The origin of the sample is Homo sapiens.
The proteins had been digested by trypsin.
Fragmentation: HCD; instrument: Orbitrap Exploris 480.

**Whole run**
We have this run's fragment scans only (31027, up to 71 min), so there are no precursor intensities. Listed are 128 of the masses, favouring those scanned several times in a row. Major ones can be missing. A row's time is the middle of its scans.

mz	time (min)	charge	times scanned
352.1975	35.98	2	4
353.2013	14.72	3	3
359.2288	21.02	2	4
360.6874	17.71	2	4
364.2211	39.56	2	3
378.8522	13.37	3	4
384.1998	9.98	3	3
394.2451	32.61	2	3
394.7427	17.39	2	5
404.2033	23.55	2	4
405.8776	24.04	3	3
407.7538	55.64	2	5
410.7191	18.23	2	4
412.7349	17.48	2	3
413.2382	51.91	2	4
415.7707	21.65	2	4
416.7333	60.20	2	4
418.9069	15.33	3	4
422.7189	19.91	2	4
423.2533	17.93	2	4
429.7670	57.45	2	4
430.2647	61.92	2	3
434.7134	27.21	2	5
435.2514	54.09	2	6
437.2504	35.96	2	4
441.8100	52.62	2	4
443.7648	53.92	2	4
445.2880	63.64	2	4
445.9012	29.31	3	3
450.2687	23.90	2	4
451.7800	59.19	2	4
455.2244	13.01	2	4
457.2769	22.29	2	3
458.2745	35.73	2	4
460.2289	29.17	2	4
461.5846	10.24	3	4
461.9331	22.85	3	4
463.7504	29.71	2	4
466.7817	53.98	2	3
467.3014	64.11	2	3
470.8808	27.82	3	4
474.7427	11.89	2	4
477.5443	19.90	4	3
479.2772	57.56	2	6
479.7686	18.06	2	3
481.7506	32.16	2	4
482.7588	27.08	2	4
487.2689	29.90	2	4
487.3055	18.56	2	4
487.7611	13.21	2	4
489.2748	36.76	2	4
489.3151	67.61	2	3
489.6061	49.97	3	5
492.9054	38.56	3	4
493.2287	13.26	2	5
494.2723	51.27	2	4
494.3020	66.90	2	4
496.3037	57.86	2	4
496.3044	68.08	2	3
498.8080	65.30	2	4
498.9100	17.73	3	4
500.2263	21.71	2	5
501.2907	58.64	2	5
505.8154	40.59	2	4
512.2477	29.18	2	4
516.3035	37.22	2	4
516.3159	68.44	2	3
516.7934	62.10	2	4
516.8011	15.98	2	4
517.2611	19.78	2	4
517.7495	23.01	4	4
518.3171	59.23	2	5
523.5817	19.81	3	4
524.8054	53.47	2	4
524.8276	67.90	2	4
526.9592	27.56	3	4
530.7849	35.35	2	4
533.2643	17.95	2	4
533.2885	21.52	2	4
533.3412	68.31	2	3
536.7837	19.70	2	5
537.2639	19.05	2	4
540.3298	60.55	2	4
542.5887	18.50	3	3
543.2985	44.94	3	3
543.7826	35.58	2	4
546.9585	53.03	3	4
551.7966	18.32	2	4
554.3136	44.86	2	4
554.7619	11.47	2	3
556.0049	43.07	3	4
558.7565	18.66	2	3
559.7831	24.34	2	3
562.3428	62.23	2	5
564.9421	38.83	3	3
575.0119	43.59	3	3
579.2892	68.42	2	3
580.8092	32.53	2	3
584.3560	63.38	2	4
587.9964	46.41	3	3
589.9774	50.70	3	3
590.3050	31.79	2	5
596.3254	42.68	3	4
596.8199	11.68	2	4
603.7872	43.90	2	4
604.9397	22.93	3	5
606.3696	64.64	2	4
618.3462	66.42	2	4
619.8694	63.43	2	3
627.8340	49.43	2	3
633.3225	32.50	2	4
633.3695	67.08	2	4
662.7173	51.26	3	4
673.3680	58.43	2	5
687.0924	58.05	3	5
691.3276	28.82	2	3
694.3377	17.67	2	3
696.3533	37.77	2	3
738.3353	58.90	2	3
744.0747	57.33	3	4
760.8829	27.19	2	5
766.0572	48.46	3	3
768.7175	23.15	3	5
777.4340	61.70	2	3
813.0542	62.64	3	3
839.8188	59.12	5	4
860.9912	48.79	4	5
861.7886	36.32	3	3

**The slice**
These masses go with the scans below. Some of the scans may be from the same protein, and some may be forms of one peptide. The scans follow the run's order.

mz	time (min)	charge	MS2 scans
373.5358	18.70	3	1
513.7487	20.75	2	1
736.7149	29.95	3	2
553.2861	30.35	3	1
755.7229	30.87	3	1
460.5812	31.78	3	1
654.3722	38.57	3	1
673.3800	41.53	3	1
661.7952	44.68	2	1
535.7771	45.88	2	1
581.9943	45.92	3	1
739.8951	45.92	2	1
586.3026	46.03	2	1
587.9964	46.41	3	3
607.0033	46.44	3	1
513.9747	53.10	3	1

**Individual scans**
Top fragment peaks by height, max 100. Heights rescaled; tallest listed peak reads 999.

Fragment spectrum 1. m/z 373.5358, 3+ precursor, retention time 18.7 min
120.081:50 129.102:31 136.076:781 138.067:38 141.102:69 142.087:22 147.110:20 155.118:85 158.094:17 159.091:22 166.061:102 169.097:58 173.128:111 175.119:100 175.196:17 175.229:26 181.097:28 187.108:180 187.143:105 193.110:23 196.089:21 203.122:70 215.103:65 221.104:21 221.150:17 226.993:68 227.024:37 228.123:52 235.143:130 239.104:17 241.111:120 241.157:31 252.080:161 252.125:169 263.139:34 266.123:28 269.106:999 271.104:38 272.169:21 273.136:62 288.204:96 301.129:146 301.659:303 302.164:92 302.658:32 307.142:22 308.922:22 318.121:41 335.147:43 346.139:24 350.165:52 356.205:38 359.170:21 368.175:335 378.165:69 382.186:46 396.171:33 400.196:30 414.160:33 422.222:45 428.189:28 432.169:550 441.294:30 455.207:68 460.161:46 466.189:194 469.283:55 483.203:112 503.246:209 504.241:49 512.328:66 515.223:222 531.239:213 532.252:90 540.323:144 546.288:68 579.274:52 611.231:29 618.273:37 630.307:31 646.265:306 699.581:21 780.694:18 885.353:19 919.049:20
Proposed peptides:
#1 QRALAIMC[Carbamidomethyl]R (90%)
From: Poly(U)-binding-splicing factor PUF60 (PUF60, Q9UHX1)
Explained peaks: y1+ 175.119 | y2+ 335.147 | y3+ 466.189 | y4+ 579.274 | b3+ 356.205 | b4+ 469.283 | b4++ 235.143 | b5+ 540.323 | y1-NH3+ 158.094 | y2-NH3+ 318.121 | a4+ 441.294 | a5+ 512.328

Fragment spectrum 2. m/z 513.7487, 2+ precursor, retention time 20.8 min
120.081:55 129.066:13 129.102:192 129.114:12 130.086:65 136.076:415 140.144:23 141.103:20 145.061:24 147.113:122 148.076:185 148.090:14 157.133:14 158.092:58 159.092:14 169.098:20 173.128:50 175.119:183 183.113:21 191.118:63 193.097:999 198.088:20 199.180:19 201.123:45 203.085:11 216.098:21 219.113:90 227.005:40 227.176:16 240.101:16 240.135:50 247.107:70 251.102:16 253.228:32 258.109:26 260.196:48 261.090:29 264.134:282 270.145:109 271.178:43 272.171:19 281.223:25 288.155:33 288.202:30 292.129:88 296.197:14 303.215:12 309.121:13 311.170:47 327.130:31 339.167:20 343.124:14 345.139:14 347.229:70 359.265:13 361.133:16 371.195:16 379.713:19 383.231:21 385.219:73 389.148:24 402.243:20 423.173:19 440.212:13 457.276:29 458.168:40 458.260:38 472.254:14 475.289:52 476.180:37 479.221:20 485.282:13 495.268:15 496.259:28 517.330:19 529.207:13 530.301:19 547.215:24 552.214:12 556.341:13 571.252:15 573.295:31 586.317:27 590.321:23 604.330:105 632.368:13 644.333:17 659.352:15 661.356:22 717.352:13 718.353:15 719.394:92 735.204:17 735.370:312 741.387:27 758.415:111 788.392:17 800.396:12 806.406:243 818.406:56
Proposed peptides:
#1 [Carbamidomethyl]-YAMEQSIK (85%)
From: Poly(U)-binding-splicing factor PUF60 (PUF60, Q9UHX1)
Explained peaks: y1+ 147.113 | y2+ 260.196 | y3+ 347.229 | y4+ 475.289 | y5+ 604.330 | y6+ 735.370 | y7+ 806.406 | b2+ 292.129 | b3+ 423.173 | b4+ 552.214 | y1-H2O+ 129.102 | y1-NH3+ 130.086 | y4-H2O+ 457.276 | y4-NH3+ 458.260 | y5-H2O+ 586.317 | y7-H2O+ 788.392 | a1+ 193.097 | a2+ 264.134 | SI-CO internal 173.128 | SI-H2O internal 183.113 | QS-H2O internal 198.088 | SI internal 201.123 | AM internal 203.085 | QS internal 216.098 | EQ internal 258.109 | ME internal 261.090 | EQS-H2O internal 327.130 | EQS internal 345.139 | MEQ internal 389.148 | MEQS internal 476.180 | imm. Y 136.076

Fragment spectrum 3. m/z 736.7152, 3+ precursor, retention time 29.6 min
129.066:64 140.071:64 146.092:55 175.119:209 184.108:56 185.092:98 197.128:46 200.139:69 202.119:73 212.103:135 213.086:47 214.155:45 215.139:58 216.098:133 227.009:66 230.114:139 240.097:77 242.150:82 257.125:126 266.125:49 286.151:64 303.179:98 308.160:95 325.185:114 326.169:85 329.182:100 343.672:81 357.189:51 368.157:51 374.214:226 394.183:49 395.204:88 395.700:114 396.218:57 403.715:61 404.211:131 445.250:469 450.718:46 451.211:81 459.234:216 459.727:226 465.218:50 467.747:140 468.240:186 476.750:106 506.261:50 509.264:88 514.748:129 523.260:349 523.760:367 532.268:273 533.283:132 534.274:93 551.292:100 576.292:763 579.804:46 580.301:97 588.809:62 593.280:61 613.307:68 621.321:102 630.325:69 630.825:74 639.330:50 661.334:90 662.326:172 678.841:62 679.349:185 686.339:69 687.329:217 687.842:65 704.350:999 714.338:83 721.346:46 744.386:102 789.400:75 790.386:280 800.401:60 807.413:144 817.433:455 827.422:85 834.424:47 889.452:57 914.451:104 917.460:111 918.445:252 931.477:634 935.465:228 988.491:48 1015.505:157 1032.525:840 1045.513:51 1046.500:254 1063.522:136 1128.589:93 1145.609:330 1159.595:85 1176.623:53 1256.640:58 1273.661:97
Proposed peptides:
#1 QTIAHQQQQLTNLQMAAQR (99%)
From: a variant or close relative of Poly(U)-binding-splicing factor PUF60 (PUF60, Q9UHX1)
Explained peaks: y1+ 175.119 | y2+ 303.179 | y3+ 374.214 | y4+ 445.250 | y5+ 576.292 | y6+ 704.350 | y7+ 817.433 | y8+ 931.477 | y9+ 1032.525 | y10+ 1145.609 | y11+ 1273.661 | b2+ 230.114 | b5+ 551.292 | b6+ 679.349 | b7+ 807.413 | b7++ 404.211 | b8+ 935.465 | b8++ 468.240 | b9+ 1063.522 | b9++ 532.268 | b10+ 1176.623 | b10++ 588.809 | b11++ 639.330 | y2-NH3+ 286.151 | y3-NH3+ 357.189 | y6-NH3+ 687.329 | y7-NH3+ 800.401 | y8-NH3+ 914.451 | y9-NH3+ 1015.505 | y10-NH3+ 1128.589 | y11-NH3+ 1256.640 | b2-H2O+ 212.103 | b2-NH3+ 213.086 | b3-H2O+ 325.185 | b3-NH3+ 326.169 | b5-H2O+ 533.283 | b6-H2O+ 661.334 | b6-NH3+ 662.326 | b7-H2O+ 789.400 | b7-NH3+ 790.386 | b7-H2O++ 395.204 | b7-NH3++ 395.700 | b8-H2O+ 917.460 | b8-NH3+ 918.445 | b8-H2O++ 459.234 | b8-NH3++ 459.727 | b9-H2O+ 1045.513 | b9-NH3+ 1046.500 | b9-H2O++ 523.260 | b9-NH3++ 523.760 | b10-NH3+ 1159.595 | b10-H2O++ 579.804 | b10-NH3++ 580.301 | b11-H2O++ 630.325 | b11-NH3++ 630.825 | b12-NH3++ 687.842 | b13-NH3++ 744.386 | a2+ 202.119 | TI-H2O internal 197.128 | QL-CO internal 214.155 | TI internal 215.139 | TN internal 216.098 | QL internal 242.150 | QQ internal 257.125 | HQ internal 266.125 | LTN internal 329.182 | HQQ internal 394.183 | AHQQ internal 465.218

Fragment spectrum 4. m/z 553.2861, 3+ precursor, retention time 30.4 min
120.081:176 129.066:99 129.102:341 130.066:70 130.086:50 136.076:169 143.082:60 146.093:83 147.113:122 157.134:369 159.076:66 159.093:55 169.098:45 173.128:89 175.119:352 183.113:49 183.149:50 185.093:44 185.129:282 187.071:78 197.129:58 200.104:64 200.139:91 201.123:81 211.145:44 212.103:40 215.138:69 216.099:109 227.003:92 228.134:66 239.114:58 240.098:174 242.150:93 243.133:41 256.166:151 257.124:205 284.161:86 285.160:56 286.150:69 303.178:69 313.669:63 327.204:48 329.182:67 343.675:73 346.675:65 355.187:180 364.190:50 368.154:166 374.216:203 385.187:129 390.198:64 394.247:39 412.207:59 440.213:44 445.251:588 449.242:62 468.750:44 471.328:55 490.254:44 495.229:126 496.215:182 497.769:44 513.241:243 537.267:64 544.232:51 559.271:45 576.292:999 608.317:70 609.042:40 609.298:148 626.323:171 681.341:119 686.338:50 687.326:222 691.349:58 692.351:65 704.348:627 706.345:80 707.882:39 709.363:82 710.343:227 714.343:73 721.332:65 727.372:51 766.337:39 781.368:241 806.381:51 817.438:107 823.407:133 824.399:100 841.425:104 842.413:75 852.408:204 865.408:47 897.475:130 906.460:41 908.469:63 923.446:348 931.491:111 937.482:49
Relative to scan 3, the neutral mass is about 550.29 Da lighter. The peaks in common include that scan's y1+, y2+, y3+, y4+, y5+, y6+, y7+ and y8+. Shifted by that mass: that scan's b7+ to 257.124 (b2+ here), b8+ to 385.187 (b3+ here), b9+ to 513.241 (b4+ here), b10+ to 626.323 (b5+ here).
Proposed peptides:
#1 QQQQLTNLQMAAQR (99%)
From: a variant or close relative of Poly(U)-binding-splicing factor PUF60 (PUF60, Q9UHX1)
Explained peaks: y1+ 175.119 | y2+ 303.178 | y3+ 374.216 | y4+ 445.251 | y5+ 576.292 | y6+ 704.348 | y7+ 817.438 | y8+ 931.491 | b2+ 257.124 | b3+ 385.187 | b4+ 513.241 | b5+ 626.323 | b6+ 727.372 | b7+ 841.425 | y2-NH3+ 286.150 | y5-NH3+ 559.271 | y6-NH3+ 687.326 | y12-H2O++ 692.351 | b2-H2O+ 239.114 | b2-NH3+ 240.098 | b3-NH3+ 368.154 | b4-H2O+ 495.229 | b4-NH3+ 496.215 | b5-H2O+ 608.317 | b5-NH3+ 609.298 | b6-H2O+ 709.363 | b6-NH3+ 710.343 | b7-H2O+ 823.407 | b7-NH3+ 824.399 | b8-NH3+ 937.482 | AA internal 143.082 | LT-H2O internal 197.129 | AQ internal 200.104 | NL-CO internal 200.139 | LT internal 215.138 | TN internal 216.099 | NL internal 228.134 | QL internal 242.150 | LTN internal 329.182

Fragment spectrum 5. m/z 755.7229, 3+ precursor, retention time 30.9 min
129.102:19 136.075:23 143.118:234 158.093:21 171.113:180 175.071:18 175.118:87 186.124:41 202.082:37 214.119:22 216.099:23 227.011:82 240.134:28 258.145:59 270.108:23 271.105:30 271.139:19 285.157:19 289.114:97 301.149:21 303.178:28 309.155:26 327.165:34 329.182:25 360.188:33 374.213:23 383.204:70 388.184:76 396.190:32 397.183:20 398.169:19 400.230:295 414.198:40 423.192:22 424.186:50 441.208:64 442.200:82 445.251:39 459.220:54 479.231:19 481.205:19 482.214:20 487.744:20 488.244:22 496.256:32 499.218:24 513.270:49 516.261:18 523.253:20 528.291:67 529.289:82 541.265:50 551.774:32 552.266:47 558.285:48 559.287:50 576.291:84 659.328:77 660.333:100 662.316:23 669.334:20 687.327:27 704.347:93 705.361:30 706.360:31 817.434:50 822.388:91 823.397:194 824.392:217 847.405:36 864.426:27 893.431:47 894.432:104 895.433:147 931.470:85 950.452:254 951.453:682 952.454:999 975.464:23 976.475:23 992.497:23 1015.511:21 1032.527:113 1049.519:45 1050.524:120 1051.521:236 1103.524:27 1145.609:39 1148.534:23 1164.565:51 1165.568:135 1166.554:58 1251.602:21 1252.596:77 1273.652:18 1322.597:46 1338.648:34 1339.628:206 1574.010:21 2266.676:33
Proposed peptides:
#1 [Carbamidomethyl]-QTIAHQQQQLTNLQMAAQR (35%)
From: a variant or close relative of Poly(U)-binding-splicing factor PUF60 (PUF60, Q9UHX1), if the peptide is right
Explained peaks: y1+ 175.118 | y2+ 303.178 | y3+ 374.213 | y4+ 445.251 | y5+ 576.291 | y6+ 704.347 | y7+ 817.434 | y8+ 931.470 | y9+ 1032.527 | y10+ 1145.609 | y11+ 1273.652 | b7+ 864.426 | b8+ 992.497 | y6-NH3+ 687.327 | y9-NH3+ 1015.511 | b2-NH3+ 270.108 | b7-NH3+ 847.405 | b8-NH3+ 975.464 | b8-H2O++ 487.744 | b9-NH3+ 1103.524 | b9-H2O++ 551.774 | b9-NH3++ 552.266 | b11-NH3++ 659.328 | a1+ 158.093 | b8-H2O++ isotope 488.244 | b8-NH3+ isotope 976.475

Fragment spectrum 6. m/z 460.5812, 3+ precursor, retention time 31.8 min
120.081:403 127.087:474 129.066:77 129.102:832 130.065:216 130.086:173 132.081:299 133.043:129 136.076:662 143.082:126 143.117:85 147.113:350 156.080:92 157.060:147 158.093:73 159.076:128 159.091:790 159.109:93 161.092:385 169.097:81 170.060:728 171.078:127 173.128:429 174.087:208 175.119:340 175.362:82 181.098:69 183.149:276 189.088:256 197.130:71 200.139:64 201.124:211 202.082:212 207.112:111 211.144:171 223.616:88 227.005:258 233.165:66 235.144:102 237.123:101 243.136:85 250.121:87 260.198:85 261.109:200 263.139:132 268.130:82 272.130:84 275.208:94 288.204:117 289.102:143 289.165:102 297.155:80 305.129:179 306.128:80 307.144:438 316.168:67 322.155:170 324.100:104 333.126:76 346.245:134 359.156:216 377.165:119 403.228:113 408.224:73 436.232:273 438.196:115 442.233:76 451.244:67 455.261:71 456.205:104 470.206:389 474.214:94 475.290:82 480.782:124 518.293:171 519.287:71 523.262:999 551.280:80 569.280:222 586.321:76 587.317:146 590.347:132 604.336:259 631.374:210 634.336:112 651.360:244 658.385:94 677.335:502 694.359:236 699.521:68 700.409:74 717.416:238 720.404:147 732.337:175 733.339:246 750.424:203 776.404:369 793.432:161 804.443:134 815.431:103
Proposed peptides:
#1 TSTSPIVK[Carbamyl]SFNR (90%)
Explained peaks: y1+ 175.119 | y2+ 289.165 | y3+ 436.232 | y4+ 523.262 | y5+ 694.359 | y6+ 793.432 | b2+ 189.088 | b4+ 377.165 | b5+ 474.214 | y1-NH3+ 158.093 | y5-NH3+ 677.335 | y6-NH3+ 776.404 | y10-H2O++ 587.317 | b2-H2O+ 171.078 | b4-H2O+ 359.156 | b5-H2O+ 456.205 | a2+ 161.092 | imm. F 120.081

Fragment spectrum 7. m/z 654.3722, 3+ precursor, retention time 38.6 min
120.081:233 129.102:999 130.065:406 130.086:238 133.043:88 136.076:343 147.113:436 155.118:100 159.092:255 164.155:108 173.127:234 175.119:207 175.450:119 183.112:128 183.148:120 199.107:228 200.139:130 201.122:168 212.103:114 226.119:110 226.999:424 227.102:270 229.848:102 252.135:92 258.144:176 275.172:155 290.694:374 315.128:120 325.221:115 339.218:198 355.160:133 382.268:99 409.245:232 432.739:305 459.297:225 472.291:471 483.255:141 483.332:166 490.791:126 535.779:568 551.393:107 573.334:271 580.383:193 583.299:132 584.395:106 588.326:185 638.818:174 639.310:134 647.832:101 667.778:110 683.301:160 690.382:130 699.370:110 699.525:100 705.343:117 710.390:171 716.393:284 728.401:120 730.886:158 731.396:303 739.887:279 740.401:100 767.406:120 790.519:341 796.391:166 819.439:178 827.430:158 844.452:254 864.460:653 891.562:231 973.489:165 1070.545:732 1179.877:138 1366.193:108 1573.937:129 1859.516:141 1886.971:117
Proposed peptides:
#1 AKLGLPPLTPEQQEALQK (99%)
From: Poly(U)-binding-splicing factor PUF60 (PUF60, Q9UHX1)
Explained peaks: y1+ 147.113 | y2+ 275.172 | y4+ 459.297 | y5+ 588.326 | y6+ 716.393 | y7+ 844.452 | y8+ 973.489 | y9+ 1070.545 | y9++ 535.779 | y13++ 739.887 | b2+ 200.139 | b5+ 483.332 | b6+ 580.383 | b6++ 290.694 | b7++ 339.218 | b8+ 790.519 | b9+ 891.562 | y1-H2O+ 129.102 | y1-NH3+ 130.086 | y2-NH3+ 258.144 | y6-NH3+ 699.370 | y7-NH3+ 827.430 | y13-H2O++ 730.886 | y13-NH3++ 731.396 | b2-NH3+ 183.112 | PEQ internal 355.160 | PPLT internal 409.245 | PEQQEA internal 683.301

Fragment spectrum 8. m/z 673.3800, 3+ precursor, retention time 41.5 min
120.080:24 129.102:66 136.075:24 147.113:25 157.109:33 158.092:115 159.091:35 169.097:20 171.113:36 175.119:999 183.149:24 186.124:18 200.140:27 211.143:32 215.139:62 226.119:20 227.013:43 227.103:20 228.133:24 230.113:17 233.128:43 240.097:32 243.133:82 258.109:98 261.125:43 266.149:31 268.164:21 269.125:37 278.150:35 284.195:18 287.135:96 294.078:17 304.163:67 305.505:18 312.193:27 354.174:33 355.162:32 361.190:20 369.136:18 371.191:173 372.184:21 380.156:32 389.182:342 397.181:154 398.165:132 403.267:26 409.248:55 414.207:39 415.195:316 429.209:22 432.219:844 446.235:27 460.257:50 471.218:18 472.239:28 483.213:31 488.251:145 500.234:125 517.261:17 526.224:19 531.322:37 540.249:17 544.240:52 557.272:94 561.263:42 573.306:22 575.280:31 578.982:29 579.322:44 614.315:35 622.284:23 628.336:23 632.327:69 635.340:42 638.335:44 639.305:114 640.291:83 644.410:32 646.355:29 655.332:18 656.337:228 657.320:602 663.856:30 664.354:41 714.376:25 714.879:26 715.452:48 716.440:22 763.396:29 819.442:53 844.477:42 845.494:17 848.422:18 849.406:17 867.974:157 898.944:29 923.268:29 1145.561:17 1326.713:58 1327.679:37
Proposed peptides:
#1 LGLPPLTPEQQEALQK[Carbamidomethyl]AK (40%)
From: Poly(U)-binding-splicing factor PUF60 (PUF60, Q9UHX1), if the peptide is right
Explained peaks: y1+ 147.113 | y3+ 403.267 | y4+ 531.322 | y5+ 644.410 | y6+ 715.452 | y7+ 844.477 | y11+ 1326.713 | y11++ 663.856 | y12++ 714.376 | y14++ 819.442 | y15++ 867.974 | y15+++ 578.982 | b2+ 171.113 | b3+ 284.195 | y1-H2O+ 129.102 | y2-H2O+ 200.140 | y11-NH3++ 655.332 | y15+++ isotope 579.322 | y11++ isotope 664.354 | y12++ isotope 714.879

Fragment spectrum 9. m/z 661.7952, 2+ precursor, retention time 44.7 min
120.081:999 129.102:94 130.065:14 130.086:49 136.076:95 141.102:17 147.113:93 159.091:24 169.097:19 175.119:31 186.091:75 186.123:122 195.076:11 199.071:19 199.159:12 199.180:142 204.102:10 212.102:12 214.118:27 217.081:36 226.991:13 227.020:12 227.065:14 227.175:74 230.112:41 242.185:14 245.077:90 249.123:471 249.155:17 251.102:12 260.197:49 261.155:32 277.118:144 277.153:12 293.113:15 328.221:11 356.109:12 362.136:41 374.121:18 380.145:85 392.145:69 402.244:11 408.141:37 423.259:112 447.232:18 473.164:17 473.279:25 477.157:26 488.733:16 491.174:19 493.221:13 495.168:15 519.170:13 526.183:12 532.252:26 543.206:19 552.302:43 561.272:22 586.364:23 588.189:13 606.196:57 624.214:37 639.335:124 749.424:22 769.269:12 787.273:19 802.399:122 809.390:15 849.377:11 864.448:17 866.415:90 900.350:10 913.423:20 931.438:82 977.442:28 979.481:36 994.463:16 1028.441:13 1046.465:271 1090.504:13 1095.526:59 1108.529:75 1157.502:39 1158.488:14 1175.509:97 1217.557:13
Proposed peptides:
#1 FEDEYSEYLK (99%)
From: Peptidyl-prolyl cis-trans isomerase-like 3 (PPIL3, Q9H2H8)
Explained peaks: y1+ 147.113 | y2+ 260.197 | y3+ 423.259 | y4+ 552.302 | y5+ 639.335 | y6+ 802.399 | y7+ 931.438 | y8+ 1046.465 | y9+ 1175.509 | b2+ 277.118 | b3+ 392.145 | y1-H2O+ 129.102 | y1-NH3+ 130.086 | y2-H2O+ 242.185 | y7-H2O+ 913.423 | y9-H2O+ 1157.502 | y9-NH3+ 1158.488 | a2+ 249.123 | SE-H2O internal 199.071 | SE internal 217.081 | ED-H2O internal 227.065 | ED internal 245.077 | YS internal 251.102 | YL internal 277.153 | EY internal 293.113 | EDE-H2O internal 356.109 | EYS-H2O internal 362.136 | EDE internal 374.121 | EYS internal 380.145 | DEY internal 408.141 | DEYS internal 495.168 | YSEY internal 543.206 | imm. F 120.081 | imm. Y 136.076
Further peaks fit a co-eluting peptide: LLTQGFTNWNK [z=2] - b2+ 227.175 | y2+ 261.155 | b3+ 328.221 | y3+ 447.232 | y6+ 809.390 | y7+ 866.415 | y9+ 1095.526

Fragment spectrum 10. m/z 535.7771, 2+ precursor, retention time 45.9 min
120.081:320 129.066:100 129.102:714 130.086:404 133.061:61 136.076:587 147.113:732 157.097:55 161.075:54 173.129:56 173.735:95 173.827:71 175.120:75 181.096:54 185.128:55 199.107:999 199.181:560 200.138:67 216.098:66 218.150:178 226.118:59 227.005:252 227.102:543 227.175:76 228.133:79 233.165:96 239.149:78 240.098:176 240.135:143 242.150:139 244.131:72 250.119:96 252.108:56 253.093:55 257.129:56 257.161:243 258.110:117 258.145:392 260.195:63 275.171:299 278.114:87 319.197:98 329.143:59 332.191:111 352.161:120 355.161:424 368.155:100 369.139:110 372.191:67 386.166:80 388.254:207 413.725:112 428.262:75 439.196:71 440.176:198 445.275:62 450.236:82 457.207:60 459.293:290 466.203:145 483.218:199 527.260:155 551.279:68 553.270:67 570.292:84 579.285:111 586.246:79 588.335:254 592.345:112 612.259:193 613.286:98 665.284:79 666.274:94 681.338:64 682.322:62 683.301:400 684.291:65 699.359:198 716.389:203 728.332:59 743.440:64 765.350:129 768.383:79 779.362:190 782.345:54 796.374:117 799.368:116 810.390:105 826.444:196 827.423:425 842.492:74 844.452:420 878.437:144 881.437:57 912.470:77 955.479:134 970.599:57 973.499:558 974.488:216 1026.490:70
Against scan 7, this peptide measures about 890.56 Da lighter. Recurring here: that scan's y1+, y2+, y4+, y5+, y6+, y7+ and y8+.
Proposed peptides:
#1 PEQQEALQK (99%)
From: Poly(U)-binding-splicing factor PUF60 (PUF60, Q9UHX1)
Explained peaks: y1+ 147.113 | y2+ 275.171 | y3+ 388.254 | y4+ 459.293 | y5+ 588.335 | y6+ 716.389 | y7+ 844.452 | y8+ 973.499 | b2+ 227.102 | b3+ 355.161 | b4+ 483.218 | b5+ 612.259 | b6+ 683.301 | b7+ 796.374 | y1-H2O+ 129.102 | y1-NH3+ 130.086 | y2-H2O+ 257.161 | y2-NH3+ 258.145 | y6-NH3+ 699.359 | y7-H2O+ 826.444 | y7-NH3+ 827.423 | y7-H2O++ 413.725 | y8-H2O+ 955.479 | b6-H2O+ 665.284 | b6-NH3+ 666.274 | b7-NH3+ 779.362 | a2+ 199.107 | a7+ 768.383 | parent-NH3++ 527.260 | AL internal 185.128 | EQ-H2O internal 240.098 | LQ internal 242.150 | EQ internal 258.110 | QEA internal 329.143 | EQQ-H2O internal 368.155 | EQQ internal 386.166

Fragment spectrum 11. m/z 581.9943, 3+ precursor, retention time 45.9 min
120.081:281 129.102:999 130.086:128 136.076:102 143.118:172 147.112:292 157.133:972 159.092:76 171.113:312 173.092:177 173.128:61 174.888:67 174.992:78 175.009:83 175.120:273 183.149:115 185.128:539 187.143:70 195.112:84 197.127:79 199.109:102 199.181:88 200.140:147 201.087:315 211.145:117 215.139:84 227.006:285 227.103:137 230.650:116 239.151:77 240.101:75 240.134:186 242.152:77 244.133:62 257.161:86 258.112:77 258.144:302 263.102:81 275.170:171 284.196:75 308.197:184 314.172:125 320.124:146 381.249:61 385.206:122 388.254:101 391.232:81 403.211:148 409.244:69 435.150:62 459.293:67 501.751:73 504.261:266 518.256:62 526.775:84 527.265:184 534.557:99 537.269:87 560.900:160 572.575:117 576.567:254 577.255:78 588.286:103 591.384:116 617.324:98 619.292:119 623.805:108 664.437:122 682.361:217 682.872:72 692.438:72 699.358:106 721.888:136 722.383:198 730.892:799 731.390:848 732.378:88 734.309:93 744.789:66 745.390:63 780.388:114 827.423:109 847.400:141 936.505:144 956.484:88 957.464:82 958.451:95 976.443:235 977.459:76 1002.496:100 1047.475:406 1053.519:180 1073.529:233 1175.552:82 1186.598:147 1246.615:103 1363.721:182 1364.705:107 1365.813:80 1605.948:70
Relative to scan 7, this peptide measures about 217.13 Da lighter. Recurring here: scan 7's y1+, y2+ and y4+.
Proposed peptides:
#1 LGLPPLTPE[Dehydrated]QQEALQK (70%)
#2 LGLPPLT[Dehydrated]PEQQEALQK (15%)
Same sequence; the site is what is uncertain.
From: Poly(U)-binding-splicing factor PUF60 (PUF60, Q9UHX1)
Explained peaks, taking the likeliest candidate: y1+ 147.112 | y2+ 275.170 | y3+ 388.254 | y4+ 459.293 | y9++ 526.775 | y12+ 1363.721 | y12++ 682.361 | y13++ 730.892 | b2+ 171.113 | b3+ 284.196 | b4+ 381.249 | b6+ 591.384 | b7+ 692.438 | y1-H2O+ 129.102 | y1-NH3+ 130.086 | y2-H2O+ 257.161 | y2-NH3+ 258.144 | y6-NH3+ 699.358 | y7-NH3+ 827.423 | y9-NH3++ 518.256 | y13-H2O++ 721.888 | y13-NH3++ 722.383 | a2+ 143.118 | a7+ 664.437 | LPP internal 308.197 | EAL internal 314.172 | PPLT internal 409.244 | y13++ isotope 731.390

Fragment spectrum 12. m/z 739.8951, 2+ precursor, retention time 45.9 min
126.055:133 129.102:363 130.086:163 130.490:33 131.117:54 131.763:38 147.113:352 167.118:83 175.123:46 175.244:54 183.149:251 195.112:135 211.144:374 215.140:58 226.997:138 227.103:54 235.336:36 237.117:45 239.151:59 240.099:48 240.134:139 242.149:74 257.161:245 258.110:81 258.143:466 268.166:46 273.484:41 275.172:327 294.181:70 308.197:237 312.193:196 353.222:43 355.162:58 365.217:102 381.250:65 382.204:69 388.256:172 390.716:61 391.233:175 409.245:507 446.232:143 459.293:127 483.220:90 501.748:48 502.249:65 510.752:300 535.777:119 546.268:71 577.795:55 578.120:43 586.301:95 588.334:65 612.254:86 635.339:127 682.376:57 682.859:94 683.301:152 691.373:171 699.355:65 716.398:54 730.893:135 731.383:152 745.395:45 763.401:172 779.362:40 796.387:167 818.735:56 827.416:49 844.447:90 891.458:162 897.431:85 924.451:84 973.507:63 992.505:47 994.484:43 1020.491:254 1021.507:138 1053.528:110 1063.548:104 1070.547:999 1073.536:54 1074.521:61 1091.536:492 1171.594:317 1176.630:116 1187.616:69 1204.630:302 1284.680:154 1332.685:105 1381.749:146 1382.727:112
Relative to scan 10, the neutral mass is about 408.24 Da heavier. The peaks in common include that scan's y1+, y2+, y3+, y4+, y5+, y6+, y7+ and y8+. Moved by the same mass: that scan's b2+ to 635.339 (b6+ here), b3+ to 763.401 (b7+ here), b4+ to 891.458 (b8+ here), b5+ to 1020.491 (b9+ here), b6+ to 1091.536 (b10+ here).
Proposed peptides:
#1 PPLTPEQQEALQK (99%)
From: Poly(U)-binding-splicing factor PUF60 (PUF60, Q9UHX1)
Explained peaks: y1+ 147.113 | y2+ 275.172 | y3+ 388.256 | y4+ 459.293 | y5+ 588.334 | y6+ 716.398 | y7+ 844.447 | y8+ 973.507 | y9+ 1070.547 | y9++ 535.777 | y10+ 1171.594 | y10++ 586.301 | y11+ 1284.680 | y12+ 1381.749 | y12++ 691.373 | b2+ 195.112 | b3+ 308.197 | b4+ 409.245 | b6+ 635.339 | b7+ 763.401 | b8+ 891.458 | b9+ 1020.491 | b10+ 1091.536 | b11+ 1204.630 | b12+ 1332.685 | y1-H2O+ 129.102 | y1-NH3+ 130.086 | y2-H2O+ 257.161 | y2-NH3+ 258.143 | y7-NH3+ 827.416 | y9-NH3+ 1053.528 | y10-NH3++ 577.795 | y12-NH3++ 682.859 | b4-H2O+ 391.233 | b7-H2O+ 745.395 | b10-H2O+ 1073.536 | b10-NH3+ 1074.521 | a2+ 167.118 | a4+ 381.250 | a9+ 992.505 | a10+ 1063.548 | a11+ 1176.630 | parent-H2O++ 730.893 | parent-NH3++ 731.383 | PL-CO internal 183.149 | PL internal 211.144 | LT internal 215.140 | PE internal 227.103 | EQ-H2O internal 240.099 | LQ internal 242.149 | EQ internal 258.110 | PLT-H2O internal 294.181 | PLT internal 312.193 | PEQ internal 355.162 | PEQQ internal 483.220 | PEQQEA internal 683.301

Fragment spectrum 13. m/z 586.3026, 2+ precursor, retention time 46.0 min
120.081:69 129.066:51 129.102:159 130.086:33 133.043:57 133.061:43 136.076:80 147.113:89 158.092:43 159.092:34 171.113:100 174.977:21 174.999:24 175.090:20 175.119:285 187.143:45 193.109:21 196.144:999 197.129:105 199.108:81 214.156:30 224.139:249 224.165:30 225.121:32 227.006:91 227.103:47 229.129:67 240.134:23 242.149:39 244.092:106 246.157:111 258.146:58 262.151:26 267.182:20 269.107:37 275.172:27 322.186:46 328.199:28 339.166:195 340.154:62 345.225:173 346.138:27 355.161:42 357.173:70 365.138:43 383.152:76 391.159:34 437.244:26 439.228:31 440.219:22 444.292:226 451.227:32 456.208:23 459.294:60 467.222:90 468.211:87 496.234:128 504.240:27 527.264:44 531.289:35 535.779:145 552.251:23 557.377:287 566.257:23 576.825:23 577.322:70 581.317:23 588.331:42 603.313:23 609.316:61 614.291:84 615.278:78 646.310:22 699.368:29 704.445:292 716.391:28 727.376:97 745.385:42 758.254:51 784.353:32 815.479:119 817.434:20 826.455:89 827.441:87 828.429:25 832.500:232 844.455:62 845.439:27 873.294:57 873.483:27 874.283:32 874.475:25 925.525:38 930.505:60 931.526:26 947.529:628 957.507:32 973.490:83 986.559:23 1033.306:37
Compared with scan 10, the neutral mass is about 101.05 Da heavier. Recurring here: that scan's y1+, y2+, y4+, y5+, y6+, y7+ and y8+. Moved by the same mass: scan 10's b3+ to 456.208 (b4+ here), b6+ to 784.353 (b7+ here).
Proposed peptides:
#1 TPEQQEALQK (90%)
From: Poly(U)-binding-splicing factor PUF60 (PUF60, Q9UHX1)
Explained peaks: y1+ 147.113 | y2+ 275.172 | y4+ 459.294 | y5+ 588.331 | y6+ 716.391 | y7+ 844.455 | y8+ 973.490 | y9++ 535.779 | b2+ 199.108 | b4+ 456.208 | b7+ 784.353 | y1-H2O+ 129.102 | y1-NH3+ 130.086 | y2-NH3+ 258.146 | y6-NH3+ 699.368 | y7-H2O+ 826.455 | y9-NH3++ 527.264 | b5-H2O+ 566.257 | a2+ 171.113

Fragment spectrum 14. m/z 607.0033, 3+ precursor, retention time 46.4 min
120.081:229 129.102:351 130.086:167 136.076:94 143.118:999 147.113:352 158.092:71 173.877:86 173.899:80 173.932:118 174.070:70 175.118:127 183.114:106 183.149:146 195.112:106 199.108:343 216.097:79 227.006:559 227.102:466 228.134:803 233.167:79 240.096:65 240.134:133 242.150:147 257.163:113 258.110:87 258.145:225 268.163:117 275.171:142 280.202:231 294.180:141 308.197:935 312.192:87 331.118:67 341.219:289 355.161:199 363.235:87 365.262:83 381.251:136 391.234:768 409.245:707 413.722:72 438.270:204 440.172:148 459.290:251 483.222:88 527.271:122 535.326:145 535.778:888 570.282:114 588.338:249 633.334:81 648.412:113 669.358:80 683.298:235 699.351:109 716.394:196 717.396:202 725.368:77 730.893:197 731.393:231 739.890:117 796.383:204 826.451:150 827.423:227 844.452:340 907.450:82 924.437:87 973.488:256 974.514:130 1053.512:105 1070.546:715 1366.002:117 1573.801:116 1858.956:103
Compared with scan 7, the neutral mass is about 142.11 Da lighter. Shared peaks include that scan's y4+, y5+, y6+, y7+, y8+, y9+, y9++ and y13++. Moved by the same mass: scan 7's b5+ to 341.219 (b3+ here), b6+ to 438.270 (b4+ here), b8+ to 648.412 (b6+ here).
Proposed peptides:
#1 [Carbamidomethyl]-LGLPPLTPEQQEALQK (75%)
From: Poly(U)-binding-splicing factor PUF60 (PUF60, Q9UHX1), if the peptide is right
Explained peaks: y1+ 147.113 | y2+ 275.171 | y4+ 459.290 | y5+ 588.338 | y6+ 716.394 | y7+ 844.452 | y8+ 973.488 | y9+ 1070.546 | y9++ 535.778 | y13++ 739.890 | b2+ 228.134 | b3+ 341.219 | b4+ 438.270 | b5+ 535.326 | b6+ 648.412 | y1-H2O+ 129.102 | y1-NH3+ 130.086 | y2-H2O+ 257.163 | y2-NH3+ 258.145 | y7-H2O+ 826.451 | y7-NH3+ 827.423 | y7-H2O++ 413.722 | y9-NH3+ 1053.512 | y13-H2O++ 730.893 | a1+ 143.118 | PP internal 195.112 | TP internal 199.108 | PE internal 227.102 | EQ-H2O internal 240.096 | LQ internal 242.150 | EQ internal 258.110 | PLT-H2O internal 294.180 | LPP internal 308.197 | PLT internal 312.192 | PEQ internal 355.161 | PPLT internal 409.245 | PEQQ internal 483.222 | PEQQEA internal 683.298 | y13-H2O++ isotope 731.393

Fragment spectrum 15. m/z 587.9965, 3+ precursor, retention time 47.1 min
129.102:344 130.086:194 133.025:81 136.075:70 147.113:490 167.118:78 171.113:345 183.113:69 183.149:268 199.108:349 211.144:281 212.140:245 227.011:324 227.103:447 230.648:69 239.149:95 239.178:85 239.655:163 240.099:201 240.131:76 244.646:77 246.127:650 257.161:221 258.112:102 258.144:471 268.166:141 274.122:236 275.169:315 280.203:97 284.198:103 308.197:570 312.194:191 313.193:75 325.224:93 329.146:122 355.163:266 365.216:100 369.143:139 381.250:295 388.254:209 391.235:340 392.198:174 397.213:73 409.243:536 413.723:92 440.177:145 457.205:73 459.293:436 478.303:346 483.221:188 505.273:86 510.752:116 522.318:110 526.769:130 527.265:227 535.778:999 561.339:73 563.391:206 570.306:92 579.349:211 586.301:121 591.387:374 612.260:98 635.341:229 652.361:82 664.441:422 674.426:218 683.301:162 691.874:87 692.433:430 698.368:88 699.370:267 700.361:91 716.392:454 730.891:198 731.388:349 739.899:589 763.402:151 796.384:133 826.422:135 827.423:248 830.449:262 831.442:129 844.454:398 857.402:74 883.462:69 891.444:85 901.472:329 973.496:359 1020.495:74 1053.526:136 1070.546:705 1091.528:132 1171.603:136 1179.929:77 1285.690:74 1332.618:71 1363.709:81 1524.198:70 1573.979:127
Compared with scan 7, this peptide measures about 199.13 Da lighter. Recurring here: scan 7's y2+, y4+, y6+, y7+, y8+, y9+, y9++ and y13++. Moved by the same mass: that scan's b5+ to 284.198 (b3+ here), b6+ to 381.250 (b4+ here), b8+ to 591.387 (b6+ here), b9+ to 692.433 (b7+ here).
Proposed peptides:
#1 LGLPPLTPEQQEALQK (99%)
From: Poly(U)-binding-splicing factor PUF60 (PUF60, Q9UHX1)
Explained peaks: y1+ 147.113 | y2+ 275.169 | y3+ 388.254 | y4+ 459.293 | y6+ 716.392 | y7+ 844.454 | y8+ 973.496 | y9+ 1070.546 | y9++ 535.778 | y10+ 1171.603 | y10++ 586.301 | y13++ 739.899 | b2+ 171.113 | b3+ 284.198 | b4+ 381.250 | b5+ 478.303 | b6+ 591.387 | b7+ 692.433 | y1-H2O+ 129.102 | y1-NH3+ 130.086 | y2-H2O+ 257.161 | y2-NH3+ 258.144 | y6-NH3+ 699.370 | y7-NH3+ 827.423 | y7-H2O++ 413.723 | y9-NH3+ 1053.526 | y9-H2O++ 526.769 | y9-NH3++ 527.265 | y12-H2O+ 1363.709 | y13-H2O++ 730.891 | y13-NH3++ 731.388 | b7-H2O+ 674.426 | b12-H2O+ 1285.690 | a6+ 563.391 | a7+ 664.441 | LP-CO internal 183.149 | TP internal 199.108 | LP internal 211.144 | PE internal 227.103 | GLP internal 268.166 | LPP internal 308.197 | PLT internal 312.194 | QEA internal 329.146 | PEQ internal 355.163 | GLPP internal 365.216 | PPLT internal 409.243 | QQEA internal 457.205 | PEQQ internal 483.221 | PEQQE internal 612.260 | PPLTPE internal 635.341 | PEQQEA internal 683.301

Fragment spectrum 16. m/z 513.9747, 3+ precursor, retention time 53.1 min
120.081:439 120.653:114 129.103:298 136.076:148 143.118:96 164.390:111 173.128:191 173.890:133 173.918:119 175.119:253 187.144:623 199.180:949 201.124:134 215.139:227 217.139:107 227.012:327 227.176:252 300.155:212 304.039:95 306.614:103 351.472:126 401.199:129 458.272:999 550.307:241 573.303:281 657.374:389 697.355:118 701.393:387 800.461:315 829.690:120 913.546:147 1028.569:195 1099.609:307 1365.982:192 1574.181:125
Proposed peptides:
#1 IITLADIVKDPVSR (99%)
From: Casein kinase II subunit alpha (CSNK2A1, P68400) (or a close relative)
Explained peaks: y1+ 175.119 | y4+ 458.272 | y5+ 573.303 | y6+ 701.393 | y7+ 800.461 | y8+ 913.546 | y9+ 1028.569 | y10+ 1099.609 | y10++ 550.307 | y12++ 657.374 | b2+ 227.176 | a2+ 199.180 | IT-CO internal 187.144 | IT internal 215.139 | LAD internal 300.155

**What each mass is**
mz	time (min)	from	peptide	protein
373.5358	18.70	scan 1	QRALAIMC[Carbamidomethyl]R	PUF60
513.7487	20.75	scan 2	[Carbamidomethyl]-YAMEQSIK	PUF60
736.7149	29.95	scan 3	QTIAHQQQQLTNLQMAAQR	a variant or close relative of PUF60
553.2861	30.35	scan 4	QQQQLTNLQMAAQR	a variant or close relative of PUF60
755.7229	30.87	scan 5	[Carbamidomethyl]-QTIAHQQQQLTNLQMAAQR (only a guess)	a variant or close relative of PUF60, if the peptide is right
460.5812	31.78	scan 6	TSTSPIVK[Carbamyl]SFNR	-
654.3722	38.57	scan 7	AKLGLPPLTPEQQEALQK	PUF60
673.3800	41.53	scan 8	LGLPPLTPEQQEALQK[Carbamidomethyl]AK (only a guess)	PUF60, if the peptide is right
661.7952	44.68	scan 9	FEDEYSEYLK	PPIL3
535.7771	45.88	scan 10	PEQQEALQK	PUF60
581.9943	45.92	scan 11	LGLPPLTPE[Dehydrated]QQEALQK (site uncertain)	PUF60
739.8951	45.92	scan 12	PPLTPEQQEALQK	PUF60
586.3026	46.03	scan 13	TPEQQEALQK	PUF60
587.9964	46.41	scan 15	LGLPPLTPEQQEALQK	PUF60
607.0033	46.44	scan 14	[Carbamidomethyl]-LGLPPLTPEQQEALQK (uncertain)	PUF60, if the peptide is right
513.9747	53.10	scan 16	IITLADIVKDPVSR	CSNK2A1 (or a close relative)

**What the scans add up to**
- Scans 1, 2, 3, 4, 7, 10, 11, 12, 13 and 15: 9 peptides of Poly(U)-binding-splicing factor PUF60 (PUF60, Q9UHX1) or of its close relatives. Scans 5, 8 and 14 may belong here too.